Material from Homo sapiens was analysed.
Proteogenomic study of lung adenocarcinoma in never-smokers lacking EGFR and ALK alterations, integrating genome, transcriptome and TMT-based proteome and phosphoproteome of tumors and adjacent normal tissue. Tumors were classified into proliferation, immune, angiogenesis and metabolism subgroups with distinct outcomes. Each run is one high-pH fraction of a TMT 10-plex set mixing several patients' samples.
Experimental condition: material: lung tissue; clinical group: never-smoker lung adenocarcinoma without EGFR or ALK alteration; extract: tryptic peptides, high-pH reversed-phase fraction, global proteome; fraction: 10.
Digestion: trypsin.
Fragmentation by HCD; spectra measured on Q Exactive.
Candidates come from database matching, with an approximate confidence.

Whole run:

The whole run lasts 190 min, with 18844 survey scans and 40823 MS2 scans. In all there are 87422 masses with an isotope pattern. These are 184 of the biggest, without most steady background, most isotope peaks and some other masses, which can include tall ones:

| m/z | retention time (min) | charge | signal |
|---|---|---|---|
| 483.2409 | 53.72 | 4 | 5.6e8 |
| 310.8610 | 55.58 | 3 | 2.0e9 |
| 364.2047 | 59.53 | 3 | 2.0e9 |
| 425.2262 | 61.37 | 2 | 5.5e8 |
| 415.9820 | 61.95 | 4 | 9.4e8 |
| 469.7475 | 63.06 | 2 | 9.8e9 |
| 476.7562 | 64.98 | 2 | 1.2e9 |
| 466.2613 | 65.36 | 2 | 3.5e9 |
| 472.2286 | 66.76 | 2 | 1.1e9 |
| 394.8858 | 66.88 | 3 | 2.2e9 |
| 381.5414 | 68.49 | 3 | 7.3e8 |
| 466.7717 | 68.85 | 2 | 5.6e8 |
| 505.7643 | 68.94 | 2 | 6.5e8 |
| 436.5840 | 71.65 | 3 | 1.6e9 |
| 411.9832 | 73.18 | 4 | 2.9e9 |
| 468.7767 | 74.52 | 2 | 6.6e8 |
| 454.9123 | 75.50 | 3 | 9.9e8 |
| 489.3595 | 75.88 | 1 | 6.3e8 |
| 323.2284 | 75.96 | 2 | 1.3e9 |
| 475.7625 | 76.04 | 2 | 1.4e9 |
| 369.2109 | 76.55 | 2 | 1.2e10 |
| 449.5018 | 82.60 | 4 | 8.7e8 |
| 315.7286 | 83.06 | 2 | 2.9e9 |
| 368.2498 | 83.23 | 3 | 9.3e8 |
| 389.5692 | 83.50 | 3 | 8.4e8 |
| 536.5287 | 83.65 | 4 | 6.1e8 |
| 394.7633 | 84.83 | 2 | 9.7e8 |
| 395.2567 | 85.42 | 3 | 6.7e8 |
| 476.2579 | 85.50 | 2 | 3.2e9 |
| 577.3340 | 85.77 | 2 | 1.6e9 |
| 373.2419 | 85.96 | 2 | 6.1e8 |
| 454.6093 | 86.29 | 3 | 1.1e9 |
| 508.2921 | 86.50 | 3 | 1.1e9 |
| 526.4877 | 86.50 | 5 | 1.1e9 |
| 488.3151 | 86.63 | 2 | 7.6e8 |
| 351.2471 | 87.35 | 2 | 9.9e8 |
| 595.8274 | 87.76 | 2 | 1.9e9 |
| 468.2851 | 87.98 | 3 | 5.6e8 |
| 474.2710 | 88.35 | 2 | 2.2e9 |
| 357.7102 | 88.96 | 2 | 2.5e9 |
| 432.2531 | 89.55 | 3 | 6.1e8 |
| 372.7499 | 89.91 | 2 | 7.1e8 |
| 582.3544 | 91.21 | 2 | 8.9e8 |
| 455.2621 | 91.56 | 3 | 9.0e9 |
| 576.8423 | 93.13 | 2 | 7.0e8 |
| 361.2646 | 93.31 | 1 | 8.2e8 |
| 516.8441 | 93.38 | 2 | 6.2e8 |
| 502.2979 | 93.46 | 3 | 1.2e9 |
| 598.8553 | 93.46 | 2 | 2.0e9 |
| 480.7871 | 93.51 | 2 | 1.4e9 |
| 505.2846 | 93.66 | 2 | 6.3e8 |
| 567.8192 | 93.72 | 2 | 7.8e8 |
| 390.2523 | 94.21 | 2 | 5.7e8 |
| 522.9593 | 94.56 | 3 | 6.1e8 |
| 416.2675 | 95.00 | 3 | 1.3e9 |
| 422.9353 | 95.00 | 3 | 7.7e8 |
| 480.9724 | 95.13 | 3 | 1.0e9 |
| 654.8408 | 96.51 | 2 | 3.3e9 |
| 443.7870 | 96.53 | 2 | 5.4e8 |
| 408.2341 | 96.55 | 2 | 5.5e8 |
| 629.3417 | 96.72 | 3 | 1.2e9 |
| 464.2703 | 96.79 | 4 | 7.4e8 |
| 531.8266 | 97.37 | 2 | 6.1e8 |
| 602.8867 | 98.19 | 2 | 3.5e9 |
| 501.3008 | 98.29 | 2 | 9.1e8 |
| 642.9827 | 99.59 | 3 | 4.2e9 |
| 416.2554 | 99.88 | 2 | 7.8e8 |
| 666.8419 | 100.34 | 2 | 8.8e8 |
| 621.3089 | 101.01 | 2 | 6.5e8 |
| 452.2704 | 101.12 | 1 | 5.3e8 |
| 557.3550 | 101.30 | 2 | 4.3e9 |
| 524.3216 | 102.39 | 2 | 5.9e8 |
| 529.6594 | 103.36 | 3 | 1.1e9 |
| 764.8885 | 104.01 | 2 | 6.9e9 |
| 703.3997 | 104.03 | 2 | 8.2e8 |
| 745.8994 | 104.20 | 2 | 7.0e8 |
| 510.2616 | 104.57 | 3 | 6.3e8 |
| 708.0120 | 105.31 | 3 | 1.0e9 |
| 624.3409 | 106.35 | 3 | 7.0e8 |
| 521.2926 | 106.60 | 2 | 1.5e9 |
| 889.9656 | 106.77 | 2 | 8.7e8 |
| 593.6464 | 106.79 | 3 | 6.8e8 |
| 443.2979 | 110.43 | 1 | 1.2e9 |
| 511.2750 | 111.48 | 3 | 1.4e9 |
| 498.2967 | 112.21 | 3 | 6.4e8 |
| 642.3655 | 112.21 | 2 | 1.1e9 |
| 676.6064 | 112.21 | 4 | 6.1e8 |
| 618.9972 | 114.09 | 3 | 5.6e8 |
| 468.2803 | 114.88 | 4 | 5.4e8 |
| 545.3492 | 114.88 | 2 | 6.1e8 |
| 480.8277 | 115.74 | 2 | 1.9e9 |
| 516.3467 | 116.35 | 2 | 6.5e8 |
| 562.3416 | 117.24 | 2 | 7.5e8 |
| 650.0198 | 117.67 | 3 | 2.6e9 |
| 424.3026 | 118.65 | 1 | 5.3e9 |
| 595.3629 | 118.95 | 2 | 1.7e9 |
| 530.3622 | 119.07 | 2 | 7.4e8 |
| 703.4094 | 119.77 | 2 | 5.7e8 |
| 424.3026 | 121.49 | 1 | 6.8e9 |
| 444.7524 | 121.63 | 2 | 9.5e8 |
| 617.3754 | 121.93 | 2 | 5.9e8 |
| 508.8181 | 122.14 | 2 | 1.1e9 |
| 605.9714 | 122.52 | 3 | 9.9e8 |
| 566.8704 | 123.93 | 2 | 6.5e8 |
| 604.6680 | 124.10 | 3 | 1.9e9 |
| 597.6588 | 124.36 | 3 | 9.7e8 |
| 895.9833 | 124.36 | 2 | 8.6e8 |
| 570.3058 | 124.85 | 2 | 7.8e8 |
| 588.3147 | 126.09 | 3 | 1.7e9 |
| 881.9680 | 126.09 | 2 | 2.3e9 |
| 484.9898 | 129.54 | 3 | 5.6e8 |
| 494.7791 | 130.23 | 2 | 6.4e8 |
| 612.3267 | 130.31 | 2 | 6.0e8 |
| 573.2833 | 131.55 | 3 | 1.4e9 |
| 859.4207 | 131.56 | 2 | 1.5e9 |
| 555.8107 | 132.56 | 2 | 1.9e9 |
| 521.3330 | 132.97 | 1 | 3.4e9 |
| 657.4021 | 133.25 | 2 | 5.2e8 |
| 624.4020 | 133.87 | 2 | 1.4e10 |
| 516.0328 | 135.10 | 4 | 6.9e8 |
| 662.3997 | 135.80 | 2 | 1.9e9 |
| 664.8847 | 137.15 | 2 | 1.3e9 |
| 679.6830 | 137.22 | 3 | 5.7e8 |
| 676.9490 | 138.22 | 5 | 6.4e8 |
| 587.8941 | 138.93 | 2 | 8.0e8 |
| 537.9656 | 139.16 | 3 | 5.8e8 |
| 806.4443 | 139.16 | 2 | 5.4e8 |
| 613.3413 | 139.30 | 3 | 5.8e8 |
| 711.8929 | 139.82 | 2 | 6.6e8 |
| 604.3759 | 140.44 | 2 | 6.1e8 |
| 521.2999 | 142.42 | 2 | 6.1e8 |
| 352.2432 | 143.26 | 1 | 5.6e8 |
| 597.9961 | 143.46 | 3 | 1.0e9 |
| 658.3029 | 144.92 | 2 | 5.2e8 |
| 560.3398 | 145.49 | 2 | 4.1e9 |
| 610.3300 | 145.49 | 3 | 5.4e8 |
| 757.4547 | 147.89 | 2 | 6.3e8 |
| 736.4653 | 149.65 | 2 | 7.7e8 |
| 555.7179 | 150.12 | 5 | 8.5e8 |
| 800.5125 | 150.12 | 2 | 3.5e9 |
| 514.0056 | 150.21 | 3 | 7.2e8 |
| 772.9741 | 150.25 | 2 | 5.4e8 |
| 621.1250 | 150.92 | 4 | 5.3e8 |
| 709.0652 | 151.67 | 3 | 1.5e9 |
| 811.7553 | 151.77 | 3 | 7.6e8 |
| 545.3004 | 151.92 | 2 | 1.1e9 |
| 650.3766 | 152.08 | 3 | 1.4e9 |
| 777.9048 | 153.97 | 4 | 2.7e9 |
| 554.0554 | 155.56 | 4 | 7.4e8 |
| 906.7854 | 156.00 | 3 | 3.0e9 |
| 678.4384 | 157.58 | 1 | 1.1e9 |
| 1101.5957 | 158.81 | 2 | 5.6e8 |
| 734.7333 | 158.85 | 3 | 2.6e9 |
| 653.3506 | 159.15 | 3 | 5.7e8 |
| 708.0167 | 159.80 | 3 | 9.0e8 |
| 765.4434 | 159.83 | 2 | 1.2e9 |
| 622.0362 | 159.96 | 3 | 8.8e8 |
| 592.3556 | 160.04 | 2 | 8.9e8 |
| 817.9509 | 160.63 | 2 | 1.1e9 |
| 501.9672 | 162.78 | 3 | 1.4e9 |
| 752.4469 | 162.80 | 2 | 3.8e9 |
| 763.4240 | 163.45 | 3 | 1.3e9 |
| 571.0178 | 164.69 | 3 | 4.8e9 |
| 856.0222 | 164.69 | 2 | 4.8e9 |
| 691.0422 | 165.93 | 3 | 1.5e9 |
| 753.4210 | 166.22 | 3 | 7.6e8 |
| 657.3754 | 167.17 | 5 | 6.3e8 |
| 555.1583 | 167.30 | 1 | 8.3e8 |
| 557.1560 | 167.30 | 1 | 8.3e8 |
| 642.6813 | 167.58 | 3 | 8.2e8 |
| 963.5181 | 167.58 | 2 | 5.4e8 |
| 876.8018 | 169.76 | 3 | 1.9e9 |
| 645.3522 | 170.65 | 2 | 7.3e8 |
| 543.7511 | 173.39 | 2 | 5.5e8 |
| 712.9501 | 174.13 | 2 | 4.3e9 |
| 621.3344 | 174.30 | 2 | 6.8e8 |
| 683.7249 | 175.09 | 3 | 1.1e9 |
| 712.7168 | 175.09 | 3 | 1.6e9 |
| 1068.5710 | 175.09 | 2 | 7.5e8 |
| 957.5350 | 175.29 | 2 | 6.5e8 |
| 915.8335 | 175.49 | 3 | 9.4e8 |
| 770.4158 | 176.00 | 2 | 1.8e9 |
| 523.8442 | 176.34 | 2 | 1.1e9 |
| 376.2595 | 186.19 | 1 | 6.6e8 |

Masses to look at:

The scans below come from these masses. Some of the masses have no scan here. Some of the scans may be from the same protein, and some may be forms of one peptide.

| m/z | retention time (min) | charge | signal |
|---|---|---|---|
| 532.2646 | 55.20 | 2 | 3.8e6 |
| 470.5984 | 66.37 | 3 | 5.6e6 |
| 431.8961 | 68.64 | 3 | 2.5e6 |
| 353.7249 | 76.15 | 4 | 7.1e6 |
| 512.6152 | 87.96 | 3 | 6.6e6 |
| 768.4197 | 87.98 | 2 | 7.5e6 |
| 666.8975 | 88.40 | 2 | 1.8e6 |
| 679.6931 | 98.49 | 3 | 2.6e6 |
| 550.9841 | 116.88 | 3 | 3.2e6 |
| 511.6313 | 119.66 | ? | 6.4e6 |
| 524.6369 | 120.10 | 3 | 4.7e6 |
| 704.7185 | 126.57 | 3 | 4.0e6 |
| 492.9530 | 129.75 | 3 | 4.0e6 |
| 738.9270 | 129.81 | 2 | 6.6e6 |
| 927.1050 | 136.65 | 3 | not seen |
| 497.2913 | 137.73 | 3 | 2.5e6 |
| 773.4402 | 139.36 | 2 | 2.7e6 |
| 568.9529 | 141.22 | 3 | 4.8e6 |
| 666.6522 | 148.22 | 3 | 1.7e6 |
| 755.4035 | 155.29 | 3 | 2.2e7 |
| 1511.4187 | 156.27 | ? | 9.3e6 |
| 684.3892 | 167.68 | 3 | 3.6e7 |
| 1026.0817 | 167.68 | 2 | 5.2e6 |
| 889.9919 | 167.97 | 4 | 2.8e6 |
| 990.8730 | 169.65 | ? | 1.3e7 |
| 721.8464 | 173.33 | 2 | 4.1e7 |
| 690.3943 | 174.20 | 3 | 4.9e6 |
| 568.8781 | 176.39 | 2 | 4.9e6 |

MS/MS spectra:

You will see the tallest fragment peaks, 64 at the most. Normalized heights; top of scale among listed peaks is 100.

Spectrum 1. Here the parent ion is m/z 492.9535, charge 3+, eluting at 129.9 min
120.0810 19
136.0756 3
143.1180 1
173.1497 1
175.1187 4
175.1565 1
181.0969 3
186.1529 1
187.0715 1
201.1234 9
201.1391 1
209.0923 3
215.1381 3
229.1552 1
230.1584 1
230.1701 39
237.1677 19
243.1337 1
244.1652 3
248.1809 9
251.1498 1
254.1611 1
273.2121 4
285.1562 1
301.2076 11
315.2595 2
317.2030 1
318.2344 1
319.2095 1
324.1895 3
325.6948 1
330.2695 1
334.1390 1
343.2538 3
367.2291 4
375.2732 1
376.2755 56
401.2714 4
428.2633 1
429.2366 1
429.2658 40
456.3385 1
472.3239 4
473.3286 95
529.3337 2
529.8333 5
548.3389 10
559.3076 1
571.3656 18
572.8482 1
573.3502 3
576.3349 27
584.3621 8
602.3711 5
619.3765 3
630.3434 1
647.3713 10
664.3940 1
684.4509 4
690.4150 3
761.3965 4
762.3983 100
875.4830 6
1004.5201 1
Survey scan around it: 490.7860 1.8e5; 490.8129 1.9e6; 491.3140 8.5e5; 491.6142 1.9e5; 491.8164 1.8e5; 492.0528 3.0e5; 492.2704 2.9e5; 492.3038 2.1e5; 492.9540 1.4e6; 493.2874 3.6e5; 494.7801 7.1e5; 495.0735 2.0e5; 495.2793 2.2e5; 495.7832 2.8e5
Interpreted peaks:
376.2755 y1
473.3286 y2
237.1677 y2^2+
602.3711 y3
301.2076 b1
429.2658 b2
576.3349 b3
647.3713 b4
762.3983 b5
875.4830 b6
1004.5201 b7
584.3621 y3-18
559.3076 b3-17
630.3434 b4-17
273.2121 a1
401.2714 a2
548.3389 a3
619.3765 a4
187.0715 int AD
215.1381 int IE-28
243.1337 int IE
334.1390 int FAD
120.0810 immonium F
230.1701 tag ion
Match: (tmt)-AQFADIEPK(tmt)
How sure: 99%
Source protein: Egl nine homolog 1 (EGLN1, Q9GZT9)

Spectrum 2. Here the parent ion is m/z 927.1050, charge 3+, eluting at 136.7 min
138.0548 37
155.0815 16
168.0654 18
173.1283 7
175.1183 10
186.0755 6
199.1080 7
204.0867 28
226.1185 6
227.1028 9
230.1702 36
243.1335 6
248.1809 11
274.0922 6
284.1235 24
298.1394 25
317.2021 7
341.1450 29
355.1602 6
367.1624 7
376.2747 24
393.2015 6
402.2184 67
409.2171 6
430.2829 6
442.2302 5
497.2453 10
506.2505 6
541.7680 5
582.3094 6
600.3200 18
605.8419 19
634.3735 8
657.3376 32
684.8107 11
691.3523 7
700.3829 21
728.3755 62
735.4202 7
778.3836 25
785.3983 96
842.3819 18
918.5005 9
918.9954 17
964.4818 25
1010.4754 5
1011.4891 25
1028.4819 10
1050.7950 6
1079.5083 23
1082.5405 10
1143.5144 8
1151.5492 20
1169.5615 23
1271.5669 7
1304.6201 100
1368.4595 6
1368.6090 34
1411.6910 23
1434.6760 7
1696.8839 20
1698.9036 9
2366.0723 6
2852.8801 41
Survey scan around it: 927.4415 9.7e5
Interpreted peaks:
175.1183 y1
409.2171 y3
842.3819 y7
1028.4819 y9
1143.5144 y10
1271.5669 y12
1368.6090 y13
684.8107 y13^2+
402.2184 b2
600.3200 b4
657.3376 b5
728.3755 b6
785.3983 b7
1011.4891 b9
1082.5405 b10
1169.5615 b11
1411.6910 b13
691.3523 y6-64
778.3836 y7-64
964.4818 y9-64
1010.4754 y9-18
1079.5083 y10-64
1304.6201 y13-64
582.3094 b4-18
1151.5492 b11-18
700.3829 a6
155.0815 int GP
199.1080 int PT
226.1185 int AGP
227.1028 int PE
243.1335 int LE
284.1235 int GPE
298.1394 int PEA
341.1450 int PGAD
355.1602 int AGPE
230.1702 tag ion
Match: (tmt)-GDPTGAGPEASLEPGADSVSM(ox)QAFSR
How sure: 99%
Source protein: RNA-binding protein 10 (RBM10, P98175)

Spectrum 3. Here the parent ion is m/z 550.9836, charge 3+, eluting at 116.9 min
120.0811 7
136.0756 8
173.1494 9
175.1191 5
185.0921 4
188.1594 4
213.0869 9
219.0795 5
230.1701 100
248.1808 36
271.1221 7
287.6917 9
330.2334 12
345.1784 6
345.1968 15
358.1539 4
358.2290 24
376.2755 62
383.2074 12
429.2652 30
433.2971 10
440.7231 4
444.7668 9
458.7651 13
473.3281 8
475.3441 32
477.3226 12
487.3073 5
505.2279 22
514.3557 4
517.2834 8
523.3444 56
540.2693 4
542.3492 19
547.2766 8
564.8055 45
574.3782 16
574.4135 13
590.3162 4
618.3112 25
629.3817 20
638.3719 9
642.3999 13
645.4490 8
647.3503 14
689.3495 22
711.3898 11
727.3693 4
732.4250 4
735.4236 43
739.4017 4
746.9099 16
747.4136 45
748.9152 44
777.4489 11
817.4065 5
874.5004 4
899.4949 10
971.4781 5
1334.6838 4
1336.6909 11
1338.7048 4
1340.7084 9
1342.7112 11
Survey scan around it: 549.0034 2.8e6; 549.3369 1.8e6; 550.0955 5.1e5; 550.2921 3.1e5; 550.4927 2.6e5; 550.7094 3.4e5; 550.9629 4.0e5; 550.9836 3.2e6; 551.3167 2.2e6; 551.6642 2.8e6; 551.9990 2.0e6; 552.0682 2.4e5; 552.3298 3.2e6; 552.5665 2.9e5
Interpreted peaks:
376.2755 y1
523.3444 y2
638.3719 y3
735.4236 y4
358.2290 b1
429.2652 b2
542.3492 b3
629.3817 b4
458.7651 b6^2+
564.8055 b8^2+
874.5004 y5-17
899.4949 b6-17
330.2334 a1
514.3557 a3
120.0811 immonium F
230.1701 tag ion
Match: (tmt)-QAISMRPDFK(tmt)
How sure: 99%
Source protein: Protein O-mannosyl-transferase TMTC3 (TMTC3, Q6ZXV5)

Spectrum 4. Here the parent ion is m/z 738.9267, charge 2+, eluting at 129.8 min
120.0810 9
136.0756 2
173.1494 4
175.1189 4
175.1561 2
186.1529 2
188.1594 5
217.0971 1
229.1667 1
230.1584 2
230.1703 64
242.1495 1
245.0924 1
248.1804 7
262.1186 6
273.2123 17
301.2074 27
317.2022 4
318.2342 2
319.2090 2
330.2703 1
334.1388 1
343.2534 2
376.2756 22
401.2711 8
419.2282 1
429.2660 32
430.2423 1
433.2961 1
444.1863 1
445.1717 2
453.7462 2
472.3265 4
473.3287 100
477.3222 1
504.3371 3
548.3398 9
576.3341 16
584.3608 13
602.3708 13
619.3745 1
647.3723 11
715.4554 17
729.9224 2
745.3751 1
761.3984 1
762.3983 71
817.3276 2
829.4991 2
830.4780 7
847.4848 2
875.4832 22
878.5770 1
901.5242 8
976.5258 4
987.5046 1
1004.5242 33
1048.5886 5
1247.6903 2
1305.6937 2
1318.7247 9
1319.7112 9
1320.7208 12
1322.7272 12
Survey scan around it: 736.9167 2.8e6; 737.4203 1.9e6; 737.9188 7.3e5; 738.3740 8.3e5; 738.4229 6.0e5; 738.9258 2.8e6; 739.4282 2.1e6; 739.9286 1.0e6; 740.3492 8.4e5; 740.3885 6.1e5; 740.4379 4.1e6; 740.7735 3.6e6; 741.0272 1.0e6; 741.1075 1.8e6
The same neutral mass as scan 1, in a different charge state and at about the same time. The peaks in common include that scan's b3, b4, b5, b6, b7, y1, y2 and y3.
Interpreted peaks:
376.2756 y1
473.3287 y2
602.3708 y3
715.4554 y4
830.4780 y5
901.5242 y6
1048.5886 y7
301.2074 b1
429.2660 b2
576.3341 b3
647.3723 b4
762.3983 b5
875.4832 b6
1004.5242 b7
584.3608 y3-18
745.3751 b5-17
987.5046 b7-17
273.2123 a1
401.2711 a2
548.3398 a3
619.3745 a4
847.4848 a6
976.5258 a7
729.9224 prec-18^2+
334.1388 int FAD
120.0810 immonium F
230.1703 tag ion
Match: (tmt)-AQFADIEPK(tmt)
How sure: 99%
Source protein: Egl nine homolog 1 (EGLN1, Q9GZT9)

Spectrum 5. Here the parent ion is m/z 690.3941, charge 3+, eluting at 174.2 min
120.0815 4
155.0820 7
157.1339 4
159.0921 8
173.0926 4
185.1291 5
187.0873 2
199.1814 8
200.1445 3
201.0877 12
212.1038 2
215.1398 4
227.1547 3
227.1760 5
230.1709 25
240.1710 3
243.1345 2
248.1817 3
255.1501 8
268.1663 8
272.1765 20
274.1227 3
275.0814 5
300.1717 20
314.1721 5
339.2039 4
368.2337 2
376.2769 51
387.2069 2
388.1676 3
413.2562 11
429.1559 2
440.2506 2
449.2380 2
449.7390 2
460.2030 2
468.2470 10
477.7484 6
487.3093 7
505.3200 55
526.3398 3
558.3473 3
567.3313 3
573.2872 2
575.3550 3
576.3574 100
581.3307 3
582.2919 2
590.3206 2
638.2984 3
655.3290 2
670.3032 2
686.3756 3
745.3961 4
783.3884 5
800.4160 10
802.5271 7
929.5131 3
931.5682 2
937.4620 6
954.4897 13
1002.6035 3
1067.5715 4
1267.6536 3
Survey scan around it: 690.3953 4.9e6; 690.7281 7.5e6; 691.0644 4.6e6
Interpreted peaks:
376.2769 y1
505.3200 y2
576.3574 y3
802.5271 y5
931.5682 y6
1002.6035 y7
558.3473 y8^2+
300.1717 b2
413.2562 b3
526.3398 b4
686.3756 b5
800.4160 b6
954.4897 b8
1067.5715 b9
1267.6536 b11
487.3093 y2-18
783.3884 b6-17
937.4620 b8-17
272.1765 a2
155.0820 int PG
157.1339 int LA-28
173.0926 int AE-28
185.1291 int LA
199.1814 int LL-28
201.0877 int AE
212.1038 int NP
215.1398 int EL-28
227.1760 int LL
243.1345 int EL
268.1663 int PGL
274.1227 int LC(cam)
275.0814 int C(cam)N
314.1721 int LAE
339.2039 int PGLA
387.2069 int LLC(cam)
388.1676 int LC(cam)N
429.1559 int C(cam)NPG
468.2470 int PGLAE
581.3307 int PGLAEL
159.0921 immonium W
230.1709 tag ion
Match: WLLLC(cam)NPGLAELIAEK(tmt)
How sure: 99%
Source protein: Glycogen phosphorylase, liver form (PYGL, P06737)

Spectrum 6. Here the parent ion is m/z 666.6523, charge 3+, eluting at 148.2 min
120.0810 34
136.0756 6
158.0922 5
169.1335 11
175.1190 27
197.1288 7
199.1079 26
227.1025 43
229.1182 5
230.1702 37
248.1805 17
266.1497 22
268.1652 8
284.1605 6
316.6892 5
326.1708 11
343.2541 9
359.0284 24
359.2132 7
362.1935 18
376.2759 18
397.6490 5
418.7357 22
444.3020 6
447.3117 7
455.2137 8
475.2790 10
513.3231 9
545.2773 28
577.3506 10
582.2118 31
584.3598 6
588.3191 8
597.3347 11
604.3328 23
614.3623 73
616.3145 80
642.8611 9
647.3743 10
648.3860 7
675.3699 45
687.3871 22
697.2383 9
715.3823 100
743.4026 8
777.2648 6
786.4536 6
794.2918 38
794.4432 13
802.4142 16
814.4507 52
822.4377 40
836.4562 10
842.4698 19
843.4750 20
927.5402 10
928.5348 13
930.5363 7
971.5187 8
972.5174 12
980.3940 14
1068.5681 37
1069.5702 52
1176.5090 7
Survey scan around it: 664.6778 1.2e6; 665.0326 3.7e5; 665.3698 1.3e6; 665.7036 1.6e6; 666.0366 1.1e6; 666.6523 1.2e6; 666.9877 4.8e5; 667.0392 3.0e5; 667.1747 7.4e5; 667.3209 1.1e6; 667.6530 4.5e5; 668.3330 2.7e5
Interpreted peaks:
175.1190 y1
582.2118 y4
697.2383 y5
794.2918 y6
397.6490 y6^2+
980.3940 y8
1176.5090 y10
343.2541 b1
444.3020 b2
604.3328 b3
675.3699 b4
822.4377 b5
158.0922 y1-17
777.2648 y6-17
647.3743 a4
794.4432 a5
266.1497 int PVS-18
284.1605 int PVS
120.0810 immonium F
230.1702 tag ion
Match: (tmt)-LTC(cam)AFPVSVPDSC(cam)C(cam)R
How sure: 99%
Source protein: Chordin-like protein 1 (CHRDL1, Q9BU40)

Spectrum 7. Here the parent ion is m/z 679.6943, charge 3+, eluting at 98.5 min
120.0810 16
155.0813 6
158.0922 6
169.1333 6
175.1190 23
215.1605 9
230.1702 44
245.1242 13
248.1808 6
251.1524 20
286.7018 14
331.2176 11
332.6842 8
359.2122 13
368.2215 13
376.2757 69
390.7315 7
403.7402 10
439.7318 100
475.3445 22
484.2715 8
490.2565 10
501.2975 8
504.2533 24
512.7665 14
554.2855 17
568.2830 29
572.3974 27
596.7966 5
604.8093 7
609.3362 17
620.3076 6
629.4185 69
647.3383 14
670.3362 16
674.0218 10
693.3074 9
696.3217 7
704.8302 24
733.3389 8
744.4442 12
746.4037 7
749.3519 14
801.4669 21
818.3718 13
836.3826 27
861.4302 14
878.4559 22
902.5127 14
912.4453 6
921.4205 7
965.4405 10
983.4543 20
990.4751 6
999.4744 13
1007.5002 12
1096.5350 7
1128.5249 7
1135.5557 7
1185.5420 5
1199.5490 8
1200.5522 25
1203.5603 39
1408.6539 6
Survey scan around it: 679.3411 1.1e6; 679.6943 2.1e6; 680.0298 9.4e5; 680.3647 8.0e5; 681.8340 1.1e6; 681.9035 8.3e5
Interpreted peaks:
376.2757 y1
475.3445 y2
572.3974 y3
286.7018 y3^2+
629.4185 y4
744.4442 y5
801.4669 y6
902.5127 y7
501.2975 b2
251.1524 b2^2+
332.6842 b3^2+
878.4559 b5
439.7318 b5^2+
1007.5002 b6
504.2533 b6^2+
1135.5557 b7
568.2830 b7^2+
1408.6539 b10
704.8302 b10^2+
733.3389 b11^2+
484.2715 b2-17
647.3383 b3-17
746.4037 b4-17
861.4302 b5-17
990.4751 b6-17
696.3217 b10-17^2+
674.0218 prec-17^3+
155.0813 int GP
230.1702 tag ion
Match: (tmt)-RDYVDEQTGDGPVK(tmt)
How sure: 99%
Source protein: Syndetin (VPS50, Q96JG6)

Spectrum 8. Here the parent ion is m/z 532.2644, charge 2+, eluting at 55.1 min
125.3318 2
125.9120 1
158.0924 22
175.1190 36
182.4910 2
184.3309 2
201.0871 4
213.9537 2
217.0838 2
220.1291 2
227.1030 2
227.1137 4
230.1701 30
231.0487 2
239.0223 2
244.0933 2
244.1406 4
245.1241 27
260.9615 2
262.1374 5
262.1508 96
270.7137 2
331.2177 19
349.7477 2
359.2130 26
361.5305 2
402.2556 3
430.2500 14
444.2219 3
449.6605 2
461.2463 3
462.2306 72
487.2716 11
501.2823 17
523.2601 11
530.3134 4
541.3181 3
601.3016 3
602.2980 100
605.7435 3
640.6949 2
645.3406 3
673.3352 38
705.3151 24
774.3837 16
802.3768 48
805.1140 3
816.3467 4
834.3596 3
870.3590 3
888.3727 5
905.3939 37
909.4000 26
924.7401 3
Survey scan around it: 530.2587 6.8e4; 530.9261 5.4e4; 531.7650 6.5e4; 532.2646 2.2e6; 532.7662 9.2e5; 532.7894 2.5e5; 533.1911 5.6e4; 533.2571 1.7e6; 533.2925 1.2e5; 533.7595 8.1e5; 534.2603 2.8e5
Interpreted peaks:
175.1190 y1
262.1508 y2
462.2306 y4
705.3151 y7
359.2130 b1
430.2500 b2
487.2716 b3
602.2980 b4
673.3352 b5
802.3768 b6
158.0924 y1-17
244.1406 y2-18
245.1241 y2-17
444.2219 y4-18
331.2177 a1
402.2556 a2
645.3406 a5
774.3837 a6
523.2601 prec-18^2+
201.0871 int AE
217.0838 int ES
244.0933 int AGD
230.1701 tag ion
Match: (tmt)-EAGDAESR
How sure: 99%
Source protein: 14-3-3 protein sigma (SFN, P31947)

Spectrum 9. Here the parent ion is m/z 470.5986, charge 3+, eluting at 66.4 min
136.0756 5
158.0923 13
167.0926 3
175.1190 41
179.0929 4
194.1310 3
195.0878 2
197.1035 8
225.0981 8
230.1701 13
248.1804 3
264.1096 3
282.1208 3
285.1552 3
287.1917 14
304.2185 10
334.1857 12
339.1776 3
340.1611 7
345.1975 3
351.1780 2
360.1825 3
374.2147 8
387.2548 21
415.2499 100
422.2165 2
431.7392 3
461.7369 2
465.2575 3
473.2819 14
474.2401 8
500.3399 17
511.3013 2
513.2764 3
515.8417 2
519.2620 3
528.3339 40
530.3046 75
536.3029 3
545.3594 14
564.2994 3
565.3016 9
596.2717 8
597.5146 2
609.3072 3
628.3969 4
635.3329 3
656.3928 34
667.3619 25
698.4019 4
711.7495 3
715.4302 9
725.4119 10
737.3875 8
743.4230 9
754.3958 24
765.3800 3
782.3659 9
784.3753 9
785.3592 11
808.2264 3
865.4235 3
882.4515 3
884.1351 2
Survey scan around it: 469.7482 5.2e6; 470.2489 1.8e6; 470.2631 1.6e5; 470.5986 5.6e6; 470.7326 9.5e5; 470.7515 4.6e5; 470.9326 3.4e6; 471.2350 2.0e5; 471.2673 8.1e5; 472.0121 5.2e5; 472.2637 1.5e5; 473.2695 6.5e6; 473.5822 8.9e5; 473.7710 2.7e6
Interpreted peaks:
175.1190 y1
374.2147 y3
473.2819 y4
530.3046 y5
667.3619 y6
334.1857 y6^2+
754.3958 y7
882.4515 y8
287.1917 b1
415.2499 b2
528.3339 b3
656.3928 b4
743.4230 b5
158.0923 y1-17
513.2764 y5-17
865.4235 y8-17
725.4119 b5-18
431.7392 b6-18^2+
387.2548 a2
500.3399 a3
628.3969 a4
715.4302 a5
167.0926 int HG-28
195.0878 int HG
197.1035 int SH-28
225.0981 int SH
264.1096 int SHG-18
282.1208 int SHG
285.1552 int GVQ
422.2165 int HGVQ
230.1701 tag ion
Match: (tmt)-GQLQSHGVQAR
How sure: 99%
Source protein: RNA-binding protein 10 (RBM10, P98175)

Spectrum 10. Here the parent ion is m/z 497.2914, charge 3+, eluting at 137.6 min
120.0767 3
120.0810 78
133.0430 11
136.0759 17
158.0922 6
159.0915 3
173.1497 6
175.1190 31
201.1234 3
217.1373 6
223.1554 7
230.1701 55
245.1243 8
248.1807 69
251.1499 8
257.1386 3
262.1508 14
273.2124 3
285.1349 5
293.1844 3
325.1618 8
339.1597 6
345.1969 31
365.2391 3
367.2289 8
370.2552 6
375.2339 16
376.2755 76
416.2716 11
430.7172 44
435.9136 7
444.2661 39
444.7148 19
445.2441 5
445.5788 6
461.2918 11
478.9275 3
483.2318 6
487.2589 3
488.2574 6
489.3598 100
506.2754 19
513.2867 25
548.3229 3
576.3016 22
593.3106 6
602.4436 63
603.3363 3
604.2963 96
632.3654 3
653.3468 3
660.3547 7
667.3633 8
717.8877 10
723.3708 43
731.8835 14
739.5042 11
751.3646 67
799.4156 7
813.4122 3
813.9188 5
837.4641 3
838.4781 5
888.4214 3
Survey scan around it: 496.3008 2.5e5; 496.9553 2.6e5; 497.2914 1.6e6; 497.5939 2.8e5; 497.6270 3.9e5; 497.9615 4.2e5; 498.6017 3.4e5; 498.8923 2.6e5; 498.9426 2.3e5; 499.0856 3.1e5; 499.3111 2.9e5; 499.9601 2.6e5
Interpreted peaks:
376.2755 y1
489.3598 y2
602.4436 y3
739.5042 y4
370.2552 y4^2+
345.1969 b1
444.2661 b2
604.2963 b3
751.3646 b4
888.4214 b5
444.7148 b5^2+
416.2716 a2
576.3016 a3
723.3708 a4
223.1554 int HL-28
251.1499 int HL
257.1386 int FH-28
285.1349 int FH
120.0810 immonium F
133.0430 immonium C(cam)
230.1701 tag ion
Match: (tmt)-DVC(cam)FHLLK(tmt)
How sure: 99%
Source protein: Nuclear pore complex protein Nup98-Nup96 (NUP98, P52948)

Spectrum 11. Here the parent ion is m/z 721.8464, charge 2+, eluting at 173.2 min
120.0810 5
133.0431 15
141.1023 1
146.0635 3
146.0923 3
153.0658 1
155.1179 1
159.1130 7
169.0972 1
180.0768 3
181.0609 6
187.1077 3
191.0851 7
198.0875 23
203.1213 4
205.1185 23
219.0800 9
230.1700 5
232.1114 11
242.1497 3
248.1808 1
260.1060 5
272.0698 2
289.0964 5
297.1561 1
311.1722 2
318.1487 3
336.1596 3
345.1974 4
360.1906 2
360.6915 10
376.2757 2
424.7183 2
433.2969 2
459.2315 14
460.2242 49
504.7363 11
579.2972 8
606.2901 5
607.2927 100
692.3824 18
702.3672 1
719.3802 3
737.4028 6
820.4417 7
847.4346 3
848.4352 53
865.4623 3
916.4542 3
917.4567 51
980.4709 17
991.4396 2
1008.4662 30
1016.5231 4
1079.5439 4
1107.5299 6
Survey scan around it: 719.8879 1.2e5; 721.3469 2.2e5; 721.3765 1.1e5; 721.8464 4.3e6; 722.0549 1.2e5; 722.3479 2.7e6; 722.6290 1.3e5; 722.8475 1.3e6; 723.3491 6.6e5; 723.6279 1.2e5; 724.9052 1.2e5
Interpreted peaks:
205.1185 y2
336.1596 y3
345.1974 b1
460.2242 b2
607.2927 b3
848.4352 b5
1008.4662 b6
1107.5299 b7
187.1077 y2-18
318.1487 y3-18
702.3672 b4-18
991.4396 b6-17
579.2972 a3
820.4417 a5
980.4709 a6
1079.5439 a7
191.0851 int MS-28
219.0800 int MS
232.1114 int C(cam)V-28
242.1497 int IQ
260.1060 int C(cam)V
289.0964 int QC(cam)
120.0810 immonium F
133.0431 immonium C(cam)
230.1700 tag ion
Match: (tmt)-DDFIQC(cam)VMSV
How sure: 99%
Source protein: Sorcin (SRI, P30626)

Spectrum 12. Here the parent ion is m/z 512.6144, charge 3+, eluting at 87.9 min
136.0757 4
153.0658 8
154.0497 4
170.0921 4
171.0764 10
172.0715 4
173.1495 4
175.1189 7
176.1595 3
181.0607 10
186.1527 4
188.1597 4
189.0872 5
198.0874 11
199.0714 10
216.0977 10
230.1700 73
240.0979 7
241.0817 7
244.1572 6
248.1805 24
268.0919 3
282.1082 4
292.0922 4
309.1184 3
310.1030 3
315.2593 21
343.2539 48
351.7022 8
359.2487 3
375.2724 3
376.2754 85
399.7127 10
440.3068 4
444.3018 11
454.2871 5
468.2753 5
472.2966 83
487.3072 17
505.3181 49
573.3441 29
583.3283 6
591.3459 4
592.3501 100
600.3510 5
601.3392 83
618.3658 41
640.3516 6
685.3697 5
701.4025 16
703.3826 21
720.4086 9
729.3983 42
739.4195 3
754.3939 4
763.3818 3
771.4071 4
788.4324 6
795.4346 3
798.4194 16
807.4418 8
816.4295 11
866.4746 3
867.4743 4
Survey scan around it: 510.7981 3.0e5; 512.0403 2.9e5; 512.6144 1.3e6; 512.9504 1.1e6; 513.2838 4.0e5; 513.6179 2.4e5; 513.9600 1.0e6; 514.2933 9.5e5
Interpreted peaks:
376.2754 y1
505.3181 y2
592.3501 y3
720.4086 y4
807.4418 y5
343.2539 b1
472.2966 b2
601.3392 b3
729.3983 b4
816.4295 b5
359.2487 y1-17
487.3072 y2-18
244.1572 y2-18^2+
703.3826 y4-17
351.7022 y4-18^2+
454.2871 b2-18
583.3283 b3-18
798.4194 b5-18
315.2593 a1
444.3018 a2
573.3441 a3
701.4025 a4
788.4324 a5
198.0874 int QS-18
216.0977 int QS
230.1700 tag ion
Match: (tmt)-IEEQSQSEK(tmt)
How sure: 99%
Source protein: Ceramide transfer protein (CERT1, Q9Y5P4)

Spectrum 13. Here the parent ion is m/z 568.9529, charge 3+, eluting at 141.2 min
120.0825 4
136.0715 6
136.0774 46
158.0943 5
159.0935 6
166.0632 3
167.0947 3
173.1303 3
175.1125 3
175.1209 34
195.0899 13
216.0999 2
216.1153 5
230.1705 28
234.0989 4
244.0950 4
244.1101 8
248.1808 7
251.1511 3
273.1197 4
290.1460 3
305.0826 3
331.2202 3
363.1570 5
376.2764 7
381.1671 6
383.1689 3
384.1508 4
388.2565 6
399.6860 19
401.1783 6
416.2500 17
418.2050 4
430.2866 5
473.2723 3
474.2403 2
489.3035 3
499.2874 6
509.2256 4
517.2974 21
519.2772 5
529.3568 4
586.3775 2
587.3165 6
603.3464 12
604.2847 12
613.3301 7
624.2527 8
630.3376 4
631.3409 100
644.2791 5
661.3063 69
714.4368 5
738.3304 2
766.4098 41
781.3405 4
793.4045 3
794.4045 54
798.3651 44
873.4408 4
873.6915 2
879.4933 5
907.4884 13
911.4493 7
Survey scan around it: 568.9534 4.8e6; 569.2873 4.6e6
Interpreted peaks:
175.1209 y1
290.1460 y2
418.2050 y3
604.2847 y4
661.3063 y5
798.3651 y6
399.6860 y6^2+
911.4493 y7
416.2500 b1
517.2974 b2
631.3409 b3
794.4045 b4
907.4884 b5
158.0943 y1-17
273.1197 y2-17
401.1783 y3-17
644.2791 y5-17
781.3405 y6-17
499.2874 b2-18
613.3301 b3-18
388.2565 a1
489.3035 a2
603.3464 a3
766.4098 a4
879.4933 a5
167.0947 int HG-28
195.0899 int HG
216.0999 int TN
216.1153 int GW-28
244.0950 int QD
244.1101 int GW
251.1511 int IH
381.1671 int HGW
509.2256 int HGWQ
136.0774 immonium Y
159.0935 immonium W
230.1705 tag ion
Match: (tmt)-WTNYIHGWQDR
How sure: 99%
Source protein: Ceramide transfer protein (CERT1, Q9Y5P4)

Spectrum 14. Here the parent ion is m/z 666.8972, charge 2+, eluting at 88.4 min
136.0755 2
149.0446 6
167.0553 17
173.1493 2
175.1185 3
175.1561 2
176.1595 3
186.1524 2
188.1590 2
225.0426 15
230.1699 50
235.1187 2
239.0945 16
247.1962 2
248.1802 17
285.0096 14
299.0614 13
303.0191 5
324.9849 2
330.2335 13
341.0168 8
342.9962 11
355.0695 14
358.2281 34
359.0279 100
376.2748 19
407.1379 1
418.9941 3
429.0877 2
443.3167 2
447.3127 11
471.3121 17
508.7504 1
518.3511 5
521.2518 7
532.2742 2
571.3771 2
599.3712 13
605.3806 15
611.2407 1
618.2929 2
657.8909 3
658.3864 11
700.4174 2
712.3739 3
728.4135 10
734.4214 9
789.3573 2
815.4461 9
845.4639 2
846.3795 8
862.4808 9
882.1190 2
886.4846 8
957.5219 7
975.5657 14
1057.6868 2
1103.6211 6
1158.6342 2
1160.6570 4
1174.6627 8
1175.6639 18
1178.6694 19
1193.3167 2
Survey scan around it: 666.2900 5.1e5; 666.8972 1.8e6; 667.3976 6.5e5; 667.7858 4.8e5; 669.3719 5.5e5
Interpreted peaks:
376.2748 y1
447.3127 y2
518.3511 y3
605.3806 y4
734.4214 y5
862.4808 y6
975.5657 y7
358.2281 b1
471.3121 b2
599.3712 b3
728.4135 b4
815.4461 b5
886.4846 b6
957.5219 b7
845.4639 y6-17
330.2335 a1
443.3167 a2
571.3771 a3
700.4174 a4
657.8909 prec-18^2+
658.3864 prec-17^2+
230.1699 tag ion
Match: (tmt)-QLQESAAK(tmt)
How sure: 99%
Source protein: HAUS augmin-like complex subunit 7 (HAUS7, Q99871)

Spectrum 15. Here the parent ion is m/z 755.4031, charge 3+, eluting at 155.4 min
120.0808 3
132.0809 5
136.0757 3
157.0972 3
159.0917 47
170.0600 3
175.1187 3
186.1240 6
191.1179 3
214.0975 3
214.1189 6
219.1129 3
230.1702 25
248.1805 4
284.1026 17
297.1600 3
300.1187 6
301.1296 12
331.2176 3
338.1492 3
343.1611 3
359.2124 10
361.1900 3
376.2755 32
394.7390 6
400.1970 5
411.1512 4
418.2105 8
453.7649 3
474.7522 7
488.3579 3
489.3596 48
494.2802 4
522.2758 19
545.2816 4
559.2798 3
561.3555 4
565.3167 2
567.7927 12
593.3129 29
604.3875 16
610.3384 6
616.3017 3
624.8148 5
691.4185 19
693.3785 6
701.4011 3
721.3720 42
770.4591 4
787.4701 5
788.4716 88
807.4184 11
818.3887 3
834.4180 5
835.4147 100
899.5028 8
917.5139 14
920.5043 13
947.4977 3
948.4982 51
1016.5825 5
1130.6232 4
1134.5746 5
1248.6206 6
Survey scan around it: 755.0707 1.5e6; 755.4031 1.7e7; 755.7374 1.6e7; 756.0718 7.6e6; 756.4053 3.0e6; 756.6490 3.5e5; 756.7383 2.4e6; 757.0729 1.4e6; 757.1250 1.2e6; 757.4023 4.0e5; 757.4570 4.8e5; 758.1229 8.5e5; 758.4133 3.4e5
Interpreted peaks:
376.2755 y1
489.3596 y2
604.3875 y3
691.4185 y4
788.4716 y5
394.7390 y5^2+
917.5139 y6
1016.5825 y7
1130.6232 y8
359.2124 b1
522.2758 b2
593.3129 b3
721.3720 b4
835.4147 b5
948.4982 b6
1134.5746 b7
1248.6206 b8
770.4591 y5-18
899.5028 y6-18
818.3887 b5-17
331.2176 a1
494.2802 a2
565.3167 a3
693.3785 a4
807.4184 a5
920.5043 a6
186.1240 int NV-28
214.1189 int NV
300.1187 int PSD
301.1296 int WN
343.1611 int NVE
400.1970 int WNV
136.0757 immonium Y
159.0917 immonium W
230.1702 tag ion
Match: (tmt)-EYAQNIWNVEPSDLK(tmt)
How sure: 99%
Source protein: Glycogen phosphorylase, liver form (PYGL, P06737)

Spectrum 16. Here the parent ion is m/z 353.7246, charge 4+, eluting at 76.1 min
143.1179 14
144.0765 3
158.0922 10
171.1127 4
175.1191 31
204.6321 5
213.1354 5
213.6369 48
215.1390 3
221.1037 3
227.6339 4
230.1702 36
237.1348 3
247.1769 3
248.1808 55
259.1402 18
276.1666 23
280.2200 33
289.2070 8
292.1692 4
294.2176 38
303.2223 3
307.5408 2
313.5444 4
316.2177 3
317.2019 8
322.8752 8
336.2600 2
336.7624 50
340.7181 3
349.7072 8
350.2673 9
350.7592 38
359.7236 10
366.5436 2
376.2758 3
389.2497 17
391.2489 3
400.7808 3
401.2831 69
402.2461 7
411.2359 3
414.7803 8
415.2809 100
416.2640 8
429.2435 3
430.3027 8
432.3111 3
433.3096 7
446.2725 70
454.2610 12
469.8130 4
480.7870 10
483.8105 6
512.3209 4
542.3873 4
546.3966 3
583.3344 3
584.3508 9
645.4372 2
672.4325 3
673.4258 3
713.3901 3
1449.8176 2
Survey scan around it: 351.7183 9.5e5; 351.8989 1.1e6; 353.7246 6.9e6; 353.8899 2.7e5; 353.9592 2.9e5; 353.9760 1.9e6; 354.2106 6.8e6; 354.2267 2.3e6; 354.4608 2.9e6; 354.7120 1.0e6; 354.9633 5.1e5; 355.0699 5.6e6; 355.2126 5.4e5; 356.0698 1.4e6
Interpreted peaks:
175.1191 y1
276.1666 y2
389.2497 y3
446.2725 y4
583.3344 y5
292.1692 y5^2+
294.2176 b1^2+
350.7592 b2^2+
415.2809 b3^2+
483.8105 b4^2+
322.8752 b4^3+
512.3209 b5^2+
158.0922 y1-17
259.1402 y2-17
429.2435 y4-17
143.1179 int GL-28
171.1127 int GL
215.1390 int LT
230.1702 tag ion
Match: (tmt)-K(tmt)LEHGLTR
How sure: 99%
Source protein: Syndetin (VPS50, Q96JG6)

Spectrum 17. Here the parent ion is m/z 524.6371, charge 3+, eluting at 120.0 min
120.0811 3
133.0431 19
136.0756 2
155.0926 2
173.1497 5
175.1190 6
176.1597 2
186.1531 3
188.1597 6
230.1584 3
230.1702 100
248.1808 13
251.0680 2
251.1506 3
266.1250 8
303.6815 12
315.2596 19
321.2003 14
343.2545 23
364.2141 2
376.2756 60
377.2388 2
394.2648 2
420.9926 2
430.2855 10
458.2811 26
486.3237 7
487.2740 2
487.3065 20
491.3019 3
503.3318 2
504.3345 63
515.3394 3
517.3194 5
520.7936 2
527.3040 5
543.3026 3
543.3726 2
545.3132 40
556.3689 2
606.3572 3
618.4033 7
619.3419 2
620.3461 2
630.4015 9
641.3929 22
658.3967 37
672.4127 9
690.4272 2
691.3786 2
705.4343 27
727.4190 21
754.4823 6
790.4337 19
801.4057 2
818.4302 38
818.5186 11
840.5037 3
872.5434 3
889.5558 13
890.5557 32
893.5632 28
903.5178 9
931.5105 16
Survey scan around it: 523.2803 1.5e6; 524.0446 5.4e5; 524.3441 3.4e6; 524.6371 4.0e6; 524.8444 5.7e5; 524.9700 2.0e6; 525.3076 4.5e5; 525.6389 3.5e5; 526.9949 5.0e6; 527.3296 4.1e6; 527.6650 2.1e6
Interpreted peaks:
376.2756 y1
504.3345 y2
641.3929 y3
321.2003 y3^2+
754.4823 y4
343.2545 b1
458.2811 b2
545.3132 b3
658.3967 b4
818.4302 b5
931.5105 b6
486.3237 y2-18
487.3065 y2-17
527.3040 b3-18
315.2596 a1
430.2855 a2
517.3194 a3
630.4015 a4
790.4337 a5
903.5178 a6
251.1506 int LH
266.1250 int HQ
133.0431 immonium C(cam)
230.1702 tag ion
Match: (tmt)-LDSLC(cam)LHQK(tmt)
How sure: 99%
Source protein: Uncharacterized protein CXorf38 (CXorf38, Q8TB03)

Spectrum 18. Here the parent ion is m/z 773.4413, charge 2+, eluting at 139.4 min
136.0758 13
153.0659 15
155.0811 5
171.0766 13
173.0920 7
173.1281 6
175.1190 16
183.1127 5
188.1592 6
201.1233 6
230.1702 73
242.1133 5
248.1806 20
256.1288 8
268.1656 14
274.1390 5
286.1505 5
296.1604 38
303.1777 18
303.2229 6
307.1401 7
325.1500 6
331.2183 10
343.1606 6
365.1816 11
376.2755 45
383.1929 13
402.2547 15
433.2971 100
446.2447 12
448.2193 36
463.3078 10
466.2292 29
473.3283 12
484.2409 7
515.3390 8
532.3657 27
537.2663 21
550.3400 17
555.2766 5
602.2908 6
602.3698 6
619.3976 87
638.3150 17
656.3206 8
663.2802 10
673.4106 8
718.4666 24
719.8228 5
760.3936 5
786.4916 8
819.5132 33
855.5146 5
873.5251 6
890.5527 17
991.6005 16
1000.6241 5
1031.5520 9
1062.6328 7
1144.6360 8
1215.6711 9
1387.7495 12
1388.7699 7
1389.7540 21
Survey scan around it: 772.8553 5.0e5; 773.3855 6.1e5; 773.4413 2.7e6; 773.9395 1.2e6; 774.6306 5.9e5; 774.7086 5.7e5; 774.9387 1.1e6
Interpreted peaks:
175.1190 y1
303.1777 y2
760.3936 y7
1031.5520 y10
1144.6360 y11
1215.6711 y12
331.2183 b1
402.2547 b2
515.3390 b3
602.3698 b4
673.4106 b5
786.4916 b6
873.5251 b7
286.1505 y2-17
855.5146 b7-18
303.2229 a1
230.1702 tag ion
Match: (tmt)-TALSALSLGAEQR
How sure: 90%
Source protein: Pigment epithelium-derived factor (SERPINF1, P36955)

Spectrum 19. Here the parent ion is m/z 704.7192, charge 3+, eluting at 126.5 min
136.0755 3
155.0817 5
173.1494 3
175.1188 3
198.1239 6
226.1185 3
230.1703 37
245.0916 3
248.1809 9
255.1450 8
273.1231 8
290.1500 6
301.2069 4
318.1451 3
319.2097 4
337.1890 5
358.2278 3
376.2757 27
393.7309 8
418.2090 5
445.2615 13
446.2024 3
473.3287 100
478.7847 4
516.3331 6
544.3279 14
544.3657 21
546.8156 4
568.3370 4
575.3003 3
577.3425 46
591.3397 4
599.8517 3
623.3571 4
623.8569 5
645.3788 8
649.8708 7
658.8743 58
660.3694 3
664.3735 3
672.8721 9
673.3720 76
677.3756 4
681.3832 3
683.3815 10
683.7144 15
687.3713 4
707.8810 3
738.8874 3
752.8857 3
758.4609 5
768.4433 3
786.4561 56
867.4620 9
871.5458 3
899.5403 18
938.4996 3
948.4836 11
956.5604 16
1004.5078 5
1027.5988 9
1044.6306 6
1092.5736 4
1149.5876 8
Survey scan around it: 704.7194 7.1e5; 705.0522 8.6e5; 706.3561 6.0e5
Interpreted peaks:
376.2757 y1
473.3287 y2
544.3657 y3
867.4620 y5
938.4996 y6
301.2069 b1
358.2278 b2
445.2615 b3
544.3279 b4
673.3720 b5
786.4561 b6
899.5403 b7
956.5604 b8
1027.5988 b9
687.3713 y4-17
1092.5736 y8-64
1149.5876 y9-64
768.4433 b6-18
516.3331 a4
645.3788 a5
758.4609 a6
871.5458 a7
683.3815 prec-64^3+
136.0755 immonium Y
230.1703 tag ion
683.7144 prec-64^3+ isotope
Match: (tmt)-AGSVELLGAM(ox)AYC(cam)APK(tmt)
How sure: 90%
Source protein: Stalled ribosome sensor GCN1 (GCN1, Q92616)

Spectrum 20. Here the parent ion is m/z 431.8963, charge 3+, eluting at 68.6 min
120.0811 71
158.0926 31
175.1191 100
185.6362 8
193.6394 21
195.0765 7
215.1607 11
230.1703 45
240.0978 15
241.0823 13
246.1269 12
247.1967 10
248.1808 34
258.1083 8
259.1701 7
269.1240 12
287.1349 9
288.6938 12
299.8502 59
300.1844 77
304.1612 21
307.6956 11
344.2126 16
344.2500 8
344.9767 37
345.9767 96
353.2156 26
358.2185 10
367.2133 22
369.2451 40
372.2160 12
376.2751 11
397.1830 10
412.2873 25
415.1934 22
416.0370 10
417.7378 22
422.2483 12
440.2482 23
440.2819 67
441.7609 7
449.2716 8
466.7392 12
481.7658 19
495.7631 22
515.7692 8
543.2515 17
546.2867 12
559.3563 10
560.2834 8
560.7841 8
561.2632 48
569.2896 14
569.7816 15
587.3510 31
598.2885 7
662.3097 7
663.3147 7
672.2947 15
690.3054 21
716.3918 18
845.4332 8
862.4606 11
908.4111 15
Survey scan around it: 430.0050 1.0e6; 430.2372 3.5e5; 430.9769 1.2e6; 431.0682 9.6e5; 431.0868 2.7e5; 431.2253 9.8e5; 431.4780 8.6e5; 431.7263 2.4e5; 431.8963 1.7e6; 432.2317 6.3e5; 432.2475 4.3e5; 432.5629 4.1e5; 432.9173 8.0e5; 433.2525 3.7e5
Interpreted peaks:
175.1191 y1
304.1612 y2
561.2632 y4
690.3054 y5
908.4111 y7
193.6394 b1^2+
367.2133 b4^2+
862.4606 b5
495.7631 b6^2+
560.2834 b7^2+
158.0926 y1-17
287.1349 y2-17
415.1934 y3-17
543.2515 y4-18
672.2947 y5-18
440.2819 b2-17
587.3510 b3-17
716.3918 b4-17
845.4332 b5-17
240.0978 int EQ-18
258.1083 int EQ
120.0811 immonium F
230.1703 tag ion
560.7841 b7^2+ isotope
Match: (tmt)-RAFEEQER
How sure: 99%
Source protein: Multidrug resistance-associated protein 1 (ABCC1, P33527)

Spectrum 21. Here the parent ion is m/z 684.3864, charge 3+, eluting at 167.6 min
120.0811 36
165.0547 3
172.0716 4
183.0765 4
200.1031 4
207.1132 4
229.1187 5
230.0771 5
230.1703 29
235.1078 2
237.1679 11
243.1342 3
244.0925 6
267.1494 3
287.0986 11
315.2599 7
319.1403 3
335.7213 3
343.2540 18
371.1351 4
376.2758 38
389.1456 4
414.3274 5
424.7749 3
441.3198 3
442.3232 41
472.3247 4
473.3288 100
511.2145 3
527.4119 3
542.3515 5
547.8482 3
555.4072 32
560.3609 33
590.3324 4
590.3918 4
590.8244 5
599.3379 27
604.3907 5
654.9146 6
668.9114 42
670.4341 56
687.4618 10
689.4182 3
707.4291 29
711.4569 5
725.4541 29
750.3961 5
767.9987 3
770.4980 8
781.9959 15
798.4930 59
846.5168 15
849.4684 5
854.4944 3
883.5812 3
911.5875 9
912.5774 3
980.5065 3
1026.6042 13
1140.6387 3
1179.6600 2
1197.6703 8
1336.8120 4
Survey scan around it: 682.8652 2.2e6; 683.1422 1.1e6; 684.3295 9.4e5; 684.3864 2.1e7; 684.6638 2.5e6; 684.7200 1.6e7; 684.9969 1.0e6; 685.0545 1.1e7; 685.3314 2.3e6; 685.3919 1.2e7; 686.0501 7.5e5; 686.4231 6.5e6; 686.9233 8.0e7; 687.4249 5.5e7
Interpreted peaks:
376.2758 y1
473.3288 y2
237.1679 y2^2+
560.3609 y3
707.4291 y4
854.4944 y5
343.2540 b1
442.3232 b2
555.4072 b3
670.4341 b4
798.4930 b5
1026.6042 b7
1140.6387 b8
1197.6703 b9
542.3515 y3-18
689.4182 y4-18
1179.6600 b9-18
315.2599 a1
414.3274 a2
527.4119 a3
770.4980 a5
172.0716 int NG
207.1132 int FS-28
229.1187 int ID
230.0771 int DN
235.1078 int FS
244.0925 int DQ
287.0986 int DNG
319.1403 int NGF
120.0811 immonium F
230.1703 tag ion
Match: (tmt)-LVIDQIDNGFFSPK(tmt)
How sure: 90%
Source protein: Glycogen phosphorylase, liver form (PYGL, P06737)

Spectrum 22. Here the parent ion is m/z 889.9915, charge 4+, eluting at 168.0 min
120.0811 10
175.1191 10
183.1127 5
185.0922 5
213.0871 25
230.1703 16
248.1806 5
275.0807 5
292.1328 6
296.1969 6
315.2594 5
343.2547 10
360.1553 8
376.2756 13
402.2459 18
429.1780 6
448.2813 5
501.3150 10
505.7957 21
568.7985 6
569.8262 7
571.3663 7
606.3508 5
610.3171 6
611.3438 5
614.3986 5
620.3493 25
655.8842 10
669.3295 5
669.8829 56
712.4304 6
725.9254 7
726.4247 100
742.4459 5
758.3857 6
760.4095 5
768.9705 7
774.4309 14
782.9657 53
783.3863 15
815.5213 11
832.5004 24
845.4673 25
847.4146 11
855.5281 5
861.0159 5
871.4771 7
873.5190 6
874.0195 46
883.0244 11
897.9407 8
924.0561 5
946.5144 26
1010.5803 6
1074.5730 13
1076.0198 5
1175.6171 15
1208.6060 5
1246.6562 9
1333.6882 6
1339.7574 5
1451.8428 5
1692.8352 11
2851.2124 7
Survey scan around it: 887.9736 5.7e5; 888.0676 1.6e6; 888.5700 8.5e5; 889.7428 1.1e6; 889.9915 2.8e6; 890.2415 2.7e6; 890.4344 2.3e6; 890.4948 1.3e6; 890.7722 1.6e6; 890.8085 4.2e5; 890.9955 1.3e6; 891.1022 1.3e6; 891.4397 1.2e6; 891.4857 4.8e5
Interpreted peaks:
175.1191 y1
402.2459 y3
501.3150 y4
614.3986 y5
774.4309 y6
845.4673 y7
946.5144 y8
1074.5730 y9
1175.6171 y10
1246.6562 y11
1333.6882 y12
1692.8352 y15
343.2547 b1
448.2813 b6^2+
1010.5803 b7
505.7957 b7^2+
569.8262 b8^2+
620.3493 b9^2+
669.8829 b10^2+
1451.8428 b11
726.4247 b11^2+
782.9657 b12^2+
832.5004 b13^2+
883.0244 b14^2+
611.3438 b9-18^2+
874.0195 b14-18^2+
315.2594 a1
185.0922 int PD-28
213.0871 int PD
360.1553 int PDF
120.0811 immonium F
230.1703 tag ion
Match: (tmt)-IIRGPEDQTVLLVTVPDFSATQTAC(cam)LVNLR as its M+1 isotope
How sure: 99%
Source protein: DNA polymerase delta subunit 2 (POLD2, P49005)

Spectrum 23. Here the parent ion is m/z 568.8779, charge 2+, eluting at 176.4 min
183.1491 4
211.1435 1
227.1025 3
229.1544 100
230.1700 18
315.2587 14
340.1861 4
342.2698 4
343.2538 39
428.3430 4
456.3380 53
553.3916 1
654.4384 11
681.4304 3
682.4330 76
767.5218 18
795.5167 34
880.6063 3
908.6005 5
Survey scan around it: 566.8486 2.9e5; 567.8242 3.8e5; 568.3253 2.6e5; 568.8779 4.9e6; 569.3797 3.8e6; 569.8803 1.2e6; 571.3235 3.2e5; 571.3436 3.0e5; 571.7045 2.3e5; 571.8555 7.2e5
Interpreted peaks:
229.1544 y2
343.2538 b1
456.3380 b2
553.3916 b3
682.4330 b4
795.5167 b5
908.6005 b6
211.1435 y2-18
315.2587 a1
428.3430 a2
654.4384 a4
767.5218 a5
880.6063 a6
227.1025 int PE
340.1861 int LPE
230.1700 tag ion
Match: (tmt)-ILPEIIPI
How sure: 99%
Source protein: Stalled ribosome sensor GCN1 (GCN1, Q92616)

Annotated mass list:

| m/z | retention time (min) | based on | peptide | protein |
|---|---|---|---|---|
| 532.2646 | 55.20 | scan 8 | (tmt)-EAGDAESR | SFN |
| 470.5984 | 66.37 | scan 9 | (tmt)-GQLQSHGVQAR | RBM10 |
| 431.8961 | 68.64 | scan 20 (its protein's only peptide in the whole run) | (tmt)-RAFEEQER | ABCC1 (rests on one peptide) |
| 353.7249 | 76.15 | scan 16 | (tmt)-K(tmt)LEHGLTR | VPS50 |
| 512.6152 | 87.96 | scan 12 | (tmt)-IEEQSQSEK(tmt) | CERT1 |
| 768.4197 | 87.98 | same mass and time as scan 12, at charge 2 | (tmt)-IEEQSQSEK(tmt) | CERT1 |
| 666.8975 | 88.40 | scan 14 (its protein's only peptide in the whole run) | (tmt)-QLQESAAK(tmt) | HAUS7 (rests on one peptide) |
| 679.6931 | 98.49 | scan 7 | (tmt)-RDYVDEQTGDGPVK(tmt) | VPS50 |
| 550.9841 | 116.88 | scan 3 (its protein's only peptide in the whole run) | (tmt)-QAISMRPDFK(tmt) | TMTC3 (rests on one peptide) |
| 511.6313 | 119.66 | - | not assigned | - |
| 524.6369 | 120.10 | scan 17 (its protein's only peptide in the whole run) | (tmt)-LDSLC(cam)LHQK(tmt) | CXorf38 (rests on one peptide) |
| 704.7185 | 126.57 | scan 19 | (tmt)-AGSVELLGAM(ox)AYC(cam)APK(tmt) | GCN1 |
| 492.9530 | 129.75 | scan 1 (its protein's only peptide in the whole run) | (tmt)-AQFADIEPK(tmt) | EGLN1 (rests on one peptide) |
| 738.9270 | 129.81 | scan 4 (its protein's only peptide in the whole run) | (tmt)-AQFADIEPK(tmt) | EGLN1 (rests on one peptide) |
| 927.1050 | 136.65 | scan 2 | (tmt)-GDPTGAGPEASLEPGADSVSM(ox)QAFSR | RBM10 |
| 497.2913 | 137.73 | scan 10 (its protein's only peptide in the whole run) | (tmt)-DVC(cam)FHLLK(tmt) | NUP98 (rests on one peptide) |
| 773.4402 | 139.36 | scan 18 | (tmt)-TALSALSLGAEQR | SERPINF1 |
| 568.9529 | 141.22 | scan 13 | (tmt)-WTNYIHGWQDR | CERT1 |
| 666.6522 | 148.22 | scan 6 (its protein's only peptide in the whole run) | (tmt)-LTC(cam)AFPVSVPDSC(cam)C(cam)R | CHRDL1 (rests on one peptide) |
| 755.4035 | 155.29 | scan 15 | (tmt)-EYAQNIWNVEPSDLK(tmt) | PYGL |
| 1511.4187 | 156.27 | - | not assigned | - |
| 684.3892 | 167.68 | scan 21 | (tmt)-LVIDQIDNGFFSPK(tmt) | PYGL |
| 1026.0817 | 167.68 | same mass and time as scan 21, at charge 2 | (tmt)-LVIDQIDNGFFSPK(tmt) | PYGL |
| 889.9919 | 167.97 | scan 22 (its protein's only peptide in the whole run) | (tmt)-IIRGPEDQTVLLVTVPDFSATQTAC(cam)LVNLR as its M+1 isotope | POLD2 (rests on one peptide) |
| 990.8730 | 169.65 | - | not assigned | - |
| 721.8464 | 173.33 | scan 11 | (tmt)-DDFIQC(cam)VMSV | SRI |
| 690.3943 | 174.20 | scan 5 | WLLLC(cam)NPGLAELIAEK(tmt) | PYGL |
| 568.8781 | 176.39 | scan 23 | (tmt)-ILPEIIPI | GCN1 |

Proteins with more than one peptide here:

- Scans 2 and 9: 2 peptides of RNA-binding protein 10 (RBM10, P98175). These scans cover residues 147-157 and 473-498 of its 930 residues.
- Scans 5, 15 and 21: 3 peptides of Glycogen phosphorylase, liver form (PYGL, P06737). These scans cover residues 492-507, 741-754 and 820-834 of its 847 residues.
- Scans 7 and 16: 2 peptides of Syndetin (VPS50, Q96JG6). These scans cover residues 379-386 and 569-582 of its 964 residues.
- Scans 12 and 13: 2 peptides of Ceramide transfer protein (CERT1, Q9Y5P4). These scans cover residues 33-43 and 336-344 of its 624 residues.
- Scans 19 and 23: 2 peptides of Stalled ribosome sensor GCN1 (GCN1, Q92616). These scans cover residues 1515-1530 and 1960-1967 of its 2671 residues.